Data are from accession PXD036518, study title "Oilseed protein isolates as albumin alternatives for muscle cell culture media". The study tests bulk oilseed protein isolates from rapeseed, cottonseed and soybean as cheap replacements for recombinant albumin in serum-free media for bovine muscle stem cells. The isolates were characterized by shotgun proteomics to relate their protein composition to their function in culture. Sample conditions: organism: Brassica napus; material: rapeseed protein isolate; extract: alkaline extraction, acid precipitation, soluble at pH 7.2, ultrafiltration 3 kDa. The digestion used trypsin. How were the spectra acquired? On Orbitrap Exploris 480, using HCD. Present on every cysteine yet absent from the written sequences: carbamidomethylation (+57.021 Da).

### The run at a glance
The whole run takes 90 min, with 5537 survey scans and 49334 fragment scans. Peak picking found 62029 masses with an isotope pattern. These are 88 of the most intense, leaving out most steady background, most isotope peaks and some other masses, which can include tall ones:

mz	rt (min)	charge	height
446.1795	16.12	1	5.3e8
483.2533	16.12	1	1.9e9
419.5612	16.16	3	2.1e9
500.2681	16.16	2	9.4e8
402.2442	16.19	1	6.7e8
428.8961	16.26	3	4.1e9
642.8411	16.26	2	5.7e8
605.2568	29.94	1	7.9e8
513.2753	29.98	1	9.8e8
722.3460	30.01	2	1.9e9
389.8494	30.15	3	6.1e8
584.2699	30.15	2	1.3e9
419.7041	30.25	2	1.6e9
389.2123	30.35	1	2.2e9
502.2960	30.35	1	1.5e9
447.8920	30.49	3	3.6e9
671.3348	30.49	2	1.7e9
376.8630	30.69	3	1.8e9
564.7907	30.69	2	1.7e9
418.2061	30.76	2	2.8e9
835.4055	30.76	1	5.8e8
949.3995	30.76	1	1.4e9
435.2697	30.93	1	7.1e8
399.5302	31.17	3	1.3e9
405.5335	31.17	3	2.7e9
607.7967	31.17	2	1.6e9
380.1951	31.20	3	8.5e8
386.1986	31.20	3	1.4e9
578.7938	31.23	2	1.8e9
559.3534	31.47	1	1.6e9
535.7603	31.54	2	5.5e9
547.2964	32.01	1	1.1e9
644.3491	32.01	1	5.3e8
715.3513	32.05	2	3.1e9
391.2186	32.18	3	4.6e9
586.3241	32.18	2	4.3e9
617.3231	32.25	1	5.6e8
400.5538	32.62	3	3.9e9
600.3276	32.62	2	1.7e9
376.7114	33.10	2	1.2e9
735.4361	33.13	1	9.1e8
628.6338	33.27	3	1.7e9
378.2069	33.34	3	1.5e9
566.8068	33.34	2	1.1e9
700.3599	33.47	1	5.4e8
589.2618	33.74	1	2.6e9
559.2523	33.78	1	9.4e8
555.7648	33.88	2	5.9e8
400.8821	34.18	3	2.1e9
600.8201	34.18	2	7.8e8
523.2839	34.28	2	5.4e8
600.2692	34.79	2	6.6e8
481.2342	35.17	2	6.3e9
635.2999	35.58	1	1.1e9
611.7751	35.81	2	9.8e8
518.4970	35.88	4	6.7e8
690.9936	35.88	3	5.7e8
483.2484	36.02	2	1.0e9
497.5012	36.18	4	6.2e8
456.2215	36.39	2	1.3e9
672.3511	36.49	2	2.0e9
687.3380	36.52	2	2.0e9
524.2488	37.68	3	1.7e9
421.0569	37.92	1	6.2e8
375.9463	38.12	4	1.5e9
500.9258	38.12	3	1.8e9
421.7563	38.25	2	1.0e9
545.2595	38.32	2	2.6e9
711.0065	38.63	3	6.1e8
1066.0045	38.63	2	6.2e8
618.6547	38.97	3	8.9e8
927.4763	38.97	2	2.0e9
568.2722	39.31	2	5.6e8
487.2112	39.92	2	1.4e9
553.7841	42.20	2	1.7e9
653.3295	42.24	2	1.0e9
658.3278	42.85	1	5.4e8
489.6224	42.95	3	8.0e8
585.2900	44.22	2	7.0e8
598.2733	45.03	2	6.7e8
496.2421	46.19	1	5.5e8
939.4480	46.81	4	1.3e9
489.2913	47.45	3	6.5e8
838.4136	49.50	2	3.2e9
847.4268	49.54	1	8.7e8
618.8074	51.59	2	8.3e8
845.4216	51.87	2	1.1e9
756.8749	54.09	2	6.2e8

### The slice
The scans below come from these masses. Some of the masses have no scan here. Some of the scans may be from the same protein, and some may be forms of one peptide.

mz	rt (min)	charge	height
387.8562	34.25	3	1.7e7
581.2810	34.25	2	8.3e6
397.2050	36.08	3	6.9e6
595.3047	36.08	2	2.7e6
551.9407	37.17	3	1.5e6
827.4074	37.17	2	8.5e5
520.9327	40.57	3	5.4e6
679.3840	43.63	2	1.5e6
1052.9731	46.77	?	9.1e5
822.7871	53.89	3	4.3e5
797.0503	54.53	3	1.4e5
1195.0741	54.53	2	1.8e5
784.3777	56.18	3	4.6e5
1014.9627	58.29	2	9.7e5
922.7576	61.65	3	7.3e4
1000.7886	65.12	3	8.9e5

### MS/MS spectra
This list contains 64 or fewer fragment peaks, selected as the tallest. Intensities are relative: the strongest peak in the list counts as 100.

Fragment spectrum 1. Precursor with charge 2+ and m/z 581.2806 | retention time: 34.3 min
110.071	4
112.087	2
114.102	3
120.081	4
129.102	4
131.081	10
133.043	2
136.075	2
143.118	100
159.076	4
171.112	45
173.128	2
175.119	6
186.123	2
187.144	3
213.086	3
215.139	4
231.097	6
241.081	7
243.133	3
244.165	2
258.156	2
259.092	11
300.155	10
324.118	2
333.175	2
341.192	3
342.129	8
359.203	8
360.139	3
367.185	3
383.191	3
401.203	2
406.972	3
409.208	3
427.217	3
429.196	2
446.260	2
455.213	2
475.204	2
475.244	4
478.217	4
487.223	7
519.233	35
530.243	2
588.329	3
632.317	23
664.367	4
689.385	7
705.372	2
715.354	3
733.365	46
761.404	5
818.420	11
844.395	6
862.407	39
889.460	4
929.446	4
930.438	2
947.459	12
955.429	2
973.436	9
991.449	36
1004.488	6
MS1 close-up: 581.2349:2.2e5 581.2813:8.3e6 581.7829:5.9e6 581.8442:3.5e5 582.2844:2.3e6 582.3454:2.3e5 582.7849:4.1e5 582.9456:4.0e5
Sequence: IGEEVCLEGR (high)
Source protein: ubiquitinyl hydrolase 1 (LOC107898125, A0A1U8IM05, Gossypium hirsutum)
Ion assignments:
- Imm-R-NH3, 112.09
- Imm-C(cam), 133.04
- a2+, 143.12
- b2+, 171.11
- y1+, 175.12
- internal LE-CO, 215.14
- internal EE-CO, 231.10
- internal EE-H2O, 241.08
- internal LE, 243.13
- internal EE, 259.09
- b3+, 300.16
- y6++, 367.19
- a4+, 401.20
- b4+, 429.20
- y8-H2O++, 487.22
- y6-H2O+, 715.35
- y6+, 733.37
- y7-H2O+, 844.40
- y7+, 862.41
- y8-H2O+, 973.44
- y8+, 991.45

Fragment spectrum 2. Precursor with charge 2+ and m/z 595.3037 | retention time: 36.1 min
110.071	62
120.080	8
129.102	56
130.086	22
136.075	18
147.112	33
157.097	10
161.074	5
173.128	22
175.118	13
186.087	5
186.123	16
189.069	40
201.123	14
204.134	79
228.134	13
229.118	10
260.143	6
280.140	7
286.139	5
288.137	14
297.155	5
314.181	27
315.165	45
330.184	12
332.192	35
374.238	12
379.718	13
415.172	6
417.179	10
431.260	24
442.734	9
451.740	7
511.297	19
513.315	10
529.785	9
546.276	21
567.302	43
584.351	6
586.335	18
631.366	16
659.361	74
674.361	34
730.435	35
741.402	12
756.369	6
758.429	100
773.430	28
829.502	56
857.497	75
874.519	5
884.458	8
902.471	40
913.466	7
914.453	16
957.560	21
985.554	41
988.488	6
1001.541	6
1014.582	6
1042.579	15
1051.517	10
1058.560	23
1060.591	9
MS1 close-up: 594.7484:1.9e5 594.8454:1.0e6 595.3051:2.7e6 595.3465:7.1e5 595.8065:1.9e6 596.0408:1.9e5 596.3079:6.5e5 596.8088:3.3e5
Sequence: MGVEVYHNLK (very high)
Source protein: phosphopyruvate hydratase (DARMORV10_A03P20180.1, A0A816VND4)
Ion assignments:
- Imm-H, 110.07
- y1-H2O+, 129.10
- y1-NH3+, 130.09
- Imm-Y, 136.08
- y1+, 147.11
- a2+, 161.07
- b2+, 189.07
- a3+, 260.14
- internal GVE, 286.14
- b3+, 288.14
- y3+, 374.24
- internal YHN, 415.17
- b4+, 417.18
- y7-H2O++, 442.73
- y7++, 451.74
- y4+, 511.30
- y9++, 529.79
- y5+, 674.36
- y6+, 773.43
- y7-H2O+, 884.46
- y7+, 902.47
- y8+, 1001.54
- y9+, 1058.56
Further peaks fit a co-eluting peptide: RGGAGFLVVQGK, 2+, precursor 594.85. Ions: y2+ 204.13, y3+ 332.19, y4+ 431.26, b6+ 546.28, b7+ 659.36, b8+ 758.43, b9+ 857.50, b10+ 985.55, b11+ 1042.58

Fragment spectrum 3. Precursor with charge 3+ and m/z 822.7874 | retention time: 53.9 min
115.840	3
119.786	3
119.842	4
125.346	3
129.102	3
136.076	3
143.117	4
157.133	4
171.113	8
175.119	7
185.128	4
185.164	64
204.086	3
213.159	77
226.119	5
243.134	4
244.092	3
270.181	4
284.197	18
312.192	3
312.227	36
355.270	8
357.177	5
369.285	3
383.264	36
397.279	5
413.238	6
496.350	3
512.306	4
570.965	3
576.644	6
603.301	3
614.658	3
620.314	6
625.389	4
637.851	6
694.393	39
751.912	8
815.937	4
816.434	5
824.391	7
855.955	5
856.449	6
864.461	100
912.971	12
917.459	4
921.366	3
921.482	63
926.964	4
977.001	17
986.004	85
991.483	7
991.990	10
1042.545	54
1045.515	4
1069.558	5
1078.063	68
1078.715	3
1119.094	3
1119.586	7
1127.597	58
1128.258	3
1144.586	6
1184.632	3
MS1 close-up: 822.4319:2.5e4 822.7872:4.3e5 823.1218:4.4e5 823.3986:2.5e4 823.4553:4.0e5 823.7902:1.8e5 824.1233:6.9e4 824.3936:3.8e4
Sequence: VIVAIENPQDIIVQSARPYGQR (very high)
Source protein: Small ribosomal subunit protein uS2 (LRP, Q9ZSR8) (or a close relative)
Ion assignments:
- Imm-Y, 136.08
- internal VA-CO, 143.12
- internal AI-CO, 157.13
- internal VA, 171.11
- y1+, 175.12
- internal AI, 185.13
- a2+, 185.16
- b2+, 213.16
- internal PQ, 226.12
- internal IE, 243.13
- internal EN, 244.09
- internal IVA, 284.20
- b3+, 312.23
- a4+, 355.27
- internal IEN, 357.18
- b4+, 383.26
- internal IVAI, 397.28
- internal VAIE, 413.24
- b5+, 496.35
- y5+, 620.31
- b6+, 625.39
- y11++, 637.85
- y12++, 694.39
- y13++, 751.91
- y14++, 815.94
- y14++ isotope, 816.43
- y15-NH3++, 855.96
- y15-NH3++ isotope, 856.45
- y15++, 864.46
- y16-NH3++, 912.97
- y8-NH3+, 917.46
- y16++, 921.48
- y17-H2O++, 977.00
- y17++, 986.00
- y18++, 1042.55
- y9-NH3+, 1045.52
- y19-NH3++, 1069.56
- y19++, 1078.06
- y20-NH3++, 1119.09
- y20-NH3++ isotope, 1119.59
- y20++, 1127.60
- y10-NH3+, 1144.59

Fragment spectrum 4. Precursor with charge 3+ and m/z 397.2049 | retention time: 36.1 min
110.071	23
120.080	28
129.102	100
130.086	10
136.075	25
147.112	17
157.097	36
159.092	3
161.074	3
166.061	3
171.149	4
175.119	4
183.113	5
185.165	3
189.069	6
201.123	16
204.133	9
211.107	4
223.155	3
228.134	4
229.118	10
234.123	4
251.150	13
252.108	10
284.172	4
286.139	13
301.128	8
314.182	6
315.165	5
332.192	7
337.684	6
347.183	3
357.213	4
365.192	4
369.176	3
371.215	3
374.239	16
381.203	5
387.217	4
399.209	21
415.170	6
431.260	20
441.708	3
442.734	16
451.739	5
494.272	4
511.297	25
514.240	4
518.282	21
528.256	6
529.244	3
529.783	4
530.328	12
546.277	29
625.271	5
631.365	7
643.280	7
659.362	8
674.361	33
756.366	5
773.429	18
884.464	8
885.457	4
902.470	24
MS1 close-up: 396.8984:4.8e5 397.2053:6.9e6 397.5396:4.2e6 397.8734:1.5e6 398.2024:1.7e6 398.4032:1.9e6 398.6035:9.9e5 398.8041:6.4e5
The same neutral mass as scan 2, in a different charge state and at about the same time. Recurring here: that scan's y1+, y3+, y4+, y5+, y6+, y7+, y7++ and y9++.
Sequence: MGVEVYHNLK (very high)
Source protein: phosphopyruvate hydratase (DARMORV10_A03P20180.1, A0A816VND4)
Ion assignments:
- Imm-H, 110.07
- y1-H2O+, 129.10
- y1-NH3+, 130.09
- Imm-Y, 136.08
- y1+, 147.11
- a2+, 161.07
- b2+, 189.07
- internal GVE, 286.14
- y5++, 337.68
- y3-NH3+, 357.21
- internal HNL, 365.19
- y3+, 374.24
- y6++, 387.22
- internal YHN, 415.17
- y7-H2O++, 442.73
- y7++, 451.74
- y4-NH3+, 494.27
- y4+, 511.30
- internal VYHN, 514.24
- internal YHNL, 528.26
- y9++, 529.78
- y5+, 674.36
- y6+, 773.43
- y7-H2O+, 884.46
- y7+, 902.47

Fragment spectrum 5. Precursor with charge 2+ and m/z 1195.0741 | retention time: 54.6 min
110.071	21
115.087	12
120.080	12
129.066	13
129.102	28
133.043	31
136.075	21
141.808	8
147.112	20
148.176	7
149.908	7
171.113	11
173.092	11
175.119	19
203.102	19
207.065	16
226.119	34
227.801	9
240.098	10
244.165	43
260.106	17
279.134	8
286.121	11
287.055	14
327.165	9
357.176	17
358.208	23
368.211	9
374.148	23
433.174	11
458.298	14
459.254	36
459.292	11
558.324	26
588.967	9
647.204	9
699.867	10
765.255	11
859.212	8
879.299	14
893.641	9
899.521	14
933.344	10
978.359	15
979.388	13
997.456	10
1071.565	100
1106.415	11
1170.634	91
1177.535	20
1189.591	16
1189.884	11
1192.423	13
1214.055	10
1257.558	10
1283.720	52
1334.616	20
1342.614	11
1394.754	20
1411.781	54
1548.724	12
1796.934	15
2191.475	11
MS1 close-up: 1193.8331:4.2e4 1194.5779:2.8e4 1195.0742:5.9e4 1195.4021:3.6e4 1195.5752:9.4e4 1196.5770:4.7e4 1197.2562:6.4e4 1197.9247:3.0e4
Sequence: MTAECGDNVQIVGDDLLVTNPK (very high)
Source protein: phosphopyruvate hydratase (DARMORV10_A03P20180.1, A0A816VND4)
Ion assignments:
- y1-H2O+, 129.10
- Imm-C(cam), 133.04
- y1+, 147.11
- internal TA, 173.09
- y2+, 244.17
- b3-H2O+, 286.12
- y3+, 358.21
- b4+, 433.17
- y4+, 459.25
- y5+, 558.32
- b7+, 765.26
- b8+, 879.30
- y8+, 899.52
- b9+, 978.36
- y10+, 1071.57
- b10+, 1106.42
- y11+, 1170.63
- y12+, 1283.72
- y13-NH3+, 1394.75
- y13+, 1411.78
- y17+, 1796.93

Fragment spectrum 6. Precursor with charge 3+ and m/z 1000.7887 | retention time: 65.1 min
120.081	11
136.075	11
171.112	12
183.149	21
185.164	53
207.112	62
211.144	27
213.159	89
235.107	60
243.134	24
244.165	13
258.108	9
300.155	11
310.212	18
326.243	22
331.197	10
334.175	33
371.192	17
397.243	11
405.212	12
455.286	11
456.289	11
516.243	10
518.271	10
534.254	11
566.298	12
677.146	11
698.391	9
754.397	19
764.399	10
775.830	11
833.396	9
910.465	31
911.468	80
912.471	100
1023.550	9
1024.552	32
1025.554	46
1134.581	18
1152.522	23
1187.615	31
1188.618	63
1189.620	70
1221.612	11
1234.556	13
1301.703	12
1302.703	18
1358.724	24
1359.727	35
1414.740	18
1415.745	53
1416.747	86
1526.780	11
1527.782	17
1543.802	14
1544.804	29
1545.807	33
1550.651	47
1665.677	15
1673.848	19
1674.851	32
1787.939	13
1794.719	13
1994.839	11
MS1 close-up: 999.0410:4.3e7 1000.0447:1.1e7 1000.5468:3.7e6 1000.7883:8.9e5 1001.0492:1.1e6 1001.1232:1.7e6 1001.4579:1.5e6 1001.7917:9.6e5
Sequence: SFVAEYPIVSIEDPFDQDDWEHYAK (high)
Source protein: phosphopyruvate hydratase (DARMORV10_A03P20180.1, A0A816VND4)
Ion assignments:
- Imm-F, 120.08
- Imm-Y, 136.08
- a2+, 207.11
- b2+, 235.11
- internal VAE, 300.16
- internal PIV, 310.21
- b3+, 334.18
- internal PIVS, 397.24
- b4+, 405.21
- b5-H2O+, 516.24
- y4+, 518.27
- b5+, 534.25
- y12++, 775.83
- y6+, 833.40
- y19++, 1152.52
- b11-H2O+, 1188.62
- b11-H2O+ isotope, 1189.62
- y12+, 1550.65
- y13+, 1665.68
- y14+, 1794.72
- y16+, 1994.84

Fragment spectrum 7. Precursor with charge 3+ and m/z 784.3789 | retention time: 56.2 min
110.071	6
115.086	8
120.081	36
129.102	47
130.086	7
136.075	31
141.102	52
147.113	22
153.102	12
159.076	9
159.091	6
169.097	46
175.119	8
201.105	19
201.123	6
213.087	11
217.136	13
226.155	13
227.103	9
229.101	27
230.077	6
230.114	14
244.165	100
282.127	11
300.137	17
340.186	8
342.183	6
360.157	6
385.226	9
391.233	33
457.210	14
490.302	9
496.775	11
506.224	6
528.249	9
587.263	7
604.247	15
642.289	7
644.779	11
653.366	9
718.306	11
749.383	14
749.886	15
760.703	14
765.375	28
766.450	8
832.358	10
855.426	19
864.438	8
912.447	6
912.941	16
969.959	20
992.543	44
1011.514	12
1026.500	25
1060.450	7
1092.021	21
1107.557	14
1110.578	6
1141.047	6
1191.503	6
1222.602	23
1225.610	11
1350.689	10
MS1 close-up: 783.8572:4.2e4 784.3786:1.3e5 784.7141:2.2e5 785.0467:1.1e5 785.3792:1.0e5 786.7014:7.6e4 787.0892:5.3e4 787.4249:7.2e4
Sequence: APMIDNPDFKDDPELYVFPK (very high)
Source protein: small monomeric GTPase (DARMORV10_C09P24090.1, A0A816IQH5)
Ion assignments:
- Imm-F, 120.08
- y1-H2O+, 129.10
- y1-NH3+, 130.09
- Imm-Y, 136.08
- a2+, 141.10
- y1+, 147.11
- b2+, 169.10
- internal PM-CO, 201.11
- internal PD, 213.09
- y2-H2O+, 226.16
- internal PE, 227.10
- internal PM, 229.10
- internal DN, 230.08
- y2+, 244.17
- b3-H2O+, 282.13
- b3+, 300.14
- internal PEL, 340.19
- internal PMI, 342.18
- internal MID, 360.16
- y3+, 391.23
- internal PMID, 457.21
- y4+, 490.30
- y8++, 496.78
- internal DFKD, 506.22
- b5+, 528.25
- b6+, 642.29
- y5+, 653.37
- internal PDFKDD, 718.31
- y12++, 749.38
- y12++ isotope, 749.89
- y19+++, 760.70
- y6+, 766.45
- y14++, 855.43
- y15++, 912.45
- y16++, 969.96
- y8+, 992.54
- y17++, 1026.50
- y18++, 1092.02
- y10+, 1222.60
- y11+, 1350.69

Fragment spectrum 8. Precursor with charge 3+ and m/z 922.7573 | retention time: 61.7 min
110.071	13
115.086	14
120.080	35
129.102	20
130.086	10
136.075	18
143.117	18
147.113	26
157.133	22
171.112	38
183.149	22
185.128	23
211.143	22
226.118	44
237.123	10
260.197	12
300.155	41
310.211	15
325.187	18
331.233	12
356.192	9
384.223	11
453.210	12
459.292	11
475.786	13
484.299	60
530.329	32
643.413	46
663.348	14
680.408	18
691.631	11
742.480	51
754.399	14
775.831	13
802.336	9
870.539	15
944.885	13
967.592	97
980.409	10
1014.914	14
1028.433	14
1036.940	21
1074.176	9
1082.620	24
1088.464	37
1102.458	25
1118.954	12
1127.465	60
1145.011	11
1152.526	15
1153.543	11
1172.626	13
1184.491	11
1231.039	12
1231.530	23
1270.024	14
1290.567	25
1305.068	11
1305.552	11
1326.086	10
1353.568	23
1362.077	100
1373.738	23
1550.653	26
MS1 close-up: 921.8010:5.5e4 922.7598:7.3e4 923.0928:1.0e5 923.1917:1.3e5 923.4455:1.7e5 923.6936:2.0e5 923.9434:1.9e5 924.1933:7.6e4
Relative to scan 6, the neutral mass is about 234.09 Da lighter. The peaks in common include that scan's y12+, y12++ and y19++. Moved by the same mass: scan 6's b4+ to 171.11 (b2+ here), b5+ to 300.16 (b3+ here).
Sequence: VAEYPIVSIEDPFDQDDWEHYAK (low)
Source protein: phosphopyruvate hydratase (DARMORV10_A03P20180.1, A0A816VND4), if the peptide is right
Ion assignments:
- Imm-H, 110.07
- Imm-F, 120.08
- y1-H2O+, 129.10
- y1-NH3+, 130.09
- Imm-Y, 136.08
- a2+, 143.12
- y1+, 147.11
- b2+, 171.11
- b3+, 300.16
- y12++, 775.83
- y19++, 1152.53
- y12+, 1550.65

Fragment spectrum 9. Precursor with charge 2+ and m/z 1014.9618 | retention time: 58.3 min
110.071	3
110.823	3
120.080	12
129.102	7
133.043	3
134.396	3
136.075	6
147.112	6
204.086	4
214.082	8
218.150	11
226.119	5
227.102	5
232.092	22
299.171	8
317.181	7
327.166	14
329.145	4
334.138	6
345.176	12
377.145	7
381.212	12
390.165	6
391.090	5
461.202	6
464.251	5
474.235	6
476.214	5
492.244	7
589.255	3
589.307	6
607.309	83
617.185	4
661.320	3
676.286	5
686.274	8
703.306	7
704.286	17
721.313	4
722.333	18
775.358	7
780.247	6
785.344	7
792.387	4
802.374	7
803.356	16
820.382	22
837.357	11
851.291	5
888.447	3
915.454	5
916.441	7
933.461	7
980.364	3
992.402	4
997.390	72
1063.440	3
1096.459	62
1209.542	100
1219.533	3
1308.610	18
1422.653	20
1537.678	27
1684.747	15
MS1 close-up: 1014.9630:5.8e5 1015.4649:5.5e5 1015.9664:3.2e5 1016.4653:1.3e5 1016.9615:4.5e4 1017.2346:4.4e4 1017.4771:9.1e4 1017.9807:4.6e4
Sequence: SGSLFDNVLVCDDPEYAK (very high)
Source protein: small monomeric GTPase (DARMORV10_C09P24090.1, A0A816IQH5)
Ion assignments:
- Imm-F, 120.08
- y1-H2O+, 129.10
- Imm-C(cam), 133.04
- Imm-Y, 136.08
- y1+, 147.11
- b3-H2O+, 214.08
- y2+, 218.15
- internal PE, 227.10
- b3+, 232.09
- a4+, 317.18
- b4-H2O+, 327.17
- internal DNV, 329.15
- b4+, 345.18
- internal FDN, 377.15
- y3+, 381.21
- internal PEY, 390.17
- internal CDD, 391.09
- internal PEYA, 461.20
- a5+, 464.25
- b5-H2O+, 474.24
- internal FDNV, 476.21
- b5+, 492.24
- b6-H2O+, 589.26
- y5+, 607.31
- b7-H2O+, 703.31
- b7-NH3+, 704.29
- b7+, 721.31
- y6+, 722.33
- a8+, 792.39
- b8-H2O+, 802.37
- b8-NH3+, 803.36
- b8+, 820.38
- y7+, 837.36
- b9-H2O+, 915.45
- b9-NH3+, 916.44
- b9+, 933.46
- y8-NH3+, 980.36
- y8+, 997.39
- y9+, 1096.46
- y10+, 1209.54
- y11+, 1308.61
- y12+, 1422.65
- y13+, 1537.68
- y14+, 1684.75

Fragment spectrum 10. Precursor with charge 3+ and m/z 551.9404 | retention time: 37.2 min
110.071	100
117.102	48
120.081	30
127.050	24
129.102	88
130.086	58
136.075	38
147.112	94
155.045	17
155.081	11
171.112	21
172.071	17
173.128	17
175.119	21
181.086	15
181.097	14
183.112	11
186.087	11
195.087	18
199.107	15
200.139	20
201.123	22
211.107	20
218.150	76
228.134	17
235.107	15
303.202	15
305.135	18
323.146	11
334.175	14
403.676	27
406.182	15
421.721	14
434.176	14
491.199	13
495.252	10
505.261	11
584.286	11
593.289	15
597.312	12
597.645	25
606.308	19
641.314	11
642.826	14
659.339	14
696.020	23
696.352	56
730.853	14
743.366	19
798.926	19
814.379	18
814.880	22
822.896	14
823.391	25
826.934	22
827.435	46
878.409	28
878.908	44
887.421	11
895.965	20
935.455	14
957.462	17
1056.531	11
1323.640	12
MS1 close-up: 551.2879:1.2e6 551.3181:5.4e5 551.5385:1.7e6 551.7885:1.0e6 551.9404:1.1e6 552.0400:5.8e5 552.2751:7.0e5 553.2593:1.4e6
Sequence: GNPTVEVDVHTSN[Deamidated]GVK (very high)
Source protein: a variant or close relative of phosphopyruvate hydratase (DARMORV10_A03P20180.1, A0A816VND4)
Ion assignments:
- Imm-H, 110.07
- y1-H2O+, 129.10
- y1-NH3+, 130.09
- y1+, 147.11
- b2-NH3+, 155.05
- b2+, 172.07
- y3+, 303.20
- y8++, 421.72
- y5+, 505.26
- y11-H2O++, 584.29
- y11++, 593.29
- y6+, 606.31
- internal PTVEVD, 641.31
- y12++, 642.83
- y7+, 743.37
- y9+, 957.46
- y10+, 1056.53

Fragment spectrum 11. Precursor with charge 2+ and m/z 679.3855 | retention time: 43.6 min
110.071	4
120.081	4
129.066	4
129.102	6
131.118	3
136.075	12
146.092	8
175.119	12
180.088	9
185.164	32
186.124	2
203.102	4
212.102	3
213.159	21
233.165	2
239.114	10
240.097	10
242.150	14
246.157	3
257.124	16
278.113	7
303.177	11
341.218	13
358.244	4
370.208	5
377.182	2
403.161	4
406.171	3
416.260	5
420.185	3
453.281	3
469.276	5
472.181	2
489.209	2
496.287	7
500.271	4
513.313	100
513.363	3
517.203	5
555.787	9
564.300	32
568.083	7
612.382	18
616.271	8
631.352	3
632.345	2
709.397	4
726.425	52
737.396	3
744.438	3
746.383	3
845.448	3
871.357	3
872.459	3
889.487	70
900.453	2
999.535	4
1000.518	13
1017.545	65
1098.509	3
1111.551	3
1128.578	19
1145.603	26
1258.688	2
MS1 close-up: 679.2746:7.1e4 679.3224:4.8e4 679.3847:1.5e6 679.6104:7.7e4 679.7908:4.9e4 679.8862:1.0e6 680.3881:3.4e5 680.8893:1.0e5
Sequence: VLQQYNVPIGAR (very high)
Source protein: Glutaredoxin domain-containing protein (HID58_003278, A0ABQ8ESS3)
Ion assignments:
- internal GA, 129.07
- Imm-Y, 136.08
- y1+, 175.12
- a2+, 185.16
- b2+, 213.16
- internal LQ, 242.15
- y2+, 246.16
- internal QQ, 257.12
- internal YN, 278.11
- y3+, 303.18
- b3+, 341.22
- internal LQQ, 370.21
- internal YNV, 377.18
- internal QYN, 406.17
- y4+, 416.26
- internal QQY, 420.19
- b4+, 469.28
- y5-NH3+, 496.29
- y5+, 513.31
- y6+, 612.38
- b5+, 632.35
- y7-NH3+, 709.40
- y7+, 726.43
- b6+, 746.38
- b7+, 845.45
- y8-NH3+, 872.46
- y8+, 889.49
- y9-NH3+, 1000.52
- y9+, 1017.55
- y10-NH3+, 1128.58
- y10+, 1145.60
- y11+, 1258.69

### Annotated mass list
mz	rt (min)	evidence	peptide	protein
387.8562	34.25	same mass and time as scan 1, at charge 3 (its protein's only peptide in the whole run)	IGEEVCLEGR	ubiquitinyl hydrolase 1 (A0A1U8IM05) (rests on one peptide)
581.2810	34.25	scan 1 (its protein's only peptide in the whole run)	IGEEVCLEGR	ubiquitinyl hydrolase 1 (A0A1U8IM05) (rests on one peptide)
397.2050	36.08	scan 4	MGVEVYHNLK	phosphopyruvate hydratase (A0A816VND4)
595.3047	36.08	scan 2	MGVEVYHNLK	phosphopyruvate hydratase (A0A816VND4)
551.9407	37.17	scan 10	GNPTVEVDVHTSN[Deamidated]GVK	a variant or close relative of phosphopyruvate hydratase (A0A816VND4)
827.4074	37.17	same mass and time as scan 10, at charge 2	GNPTVEVDVHTSN[Deamidated]GVK	a variant or close relative of phosphopyruvate hydratase (A0A816VND4)
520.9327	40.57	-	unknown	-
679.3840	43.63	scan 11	VLQQYNVPIGAR	Glutaredoxin domain-containing protein (A0ABQ8ESS3)
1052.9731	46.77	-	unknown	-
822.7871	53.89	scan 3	VIVAIENPQDIIVQSARPYGQR	LRP (or a close relative)
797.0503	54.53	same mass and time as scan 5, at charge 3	MTAECGDNVQIVGDDLLVTNPK	phosphopyruvate hydratase (A0A816VND4)
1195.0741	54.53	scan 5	MTAECGDNVQIVGDDLLVTNPK	phosphopyruvate hydratase (A0A816VND4)
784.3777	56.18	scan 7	APMIDNPDFKDDPELYVFPK	small monomeric GTPase (A0A816IQH5)
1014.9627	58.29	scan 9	SGSLFDNVLVCDDPEYAK	small monomeric GTPase (A0A816IQH5)
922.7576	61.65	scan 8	VAEYPIVSIEDPFDQDDWEHYAK (uncertain)	phosphopyruvate hydratase (A0A816VND4), if the peptide is right
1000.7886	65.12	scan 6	SFVAEYPIVSIEDPFDQDDWEHYAK	phosphopyruvate hydratase (A0A816VND4)

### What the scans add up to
- Scans 2, 4, 5, 6 and 10: 4 peptides of phosphopyruvate hydratase (DARMORV10_A03P20180.1, A0A816VND4) or of its close relatives. Scan 8 may belong here too.
- Scans 7 and 9: 2 peptides of small monomeric GTPase (DARMORV10_C09P24090.1, A0A816IQH5). These scans cover residues 295-314 and 327-344 of its 656 residues.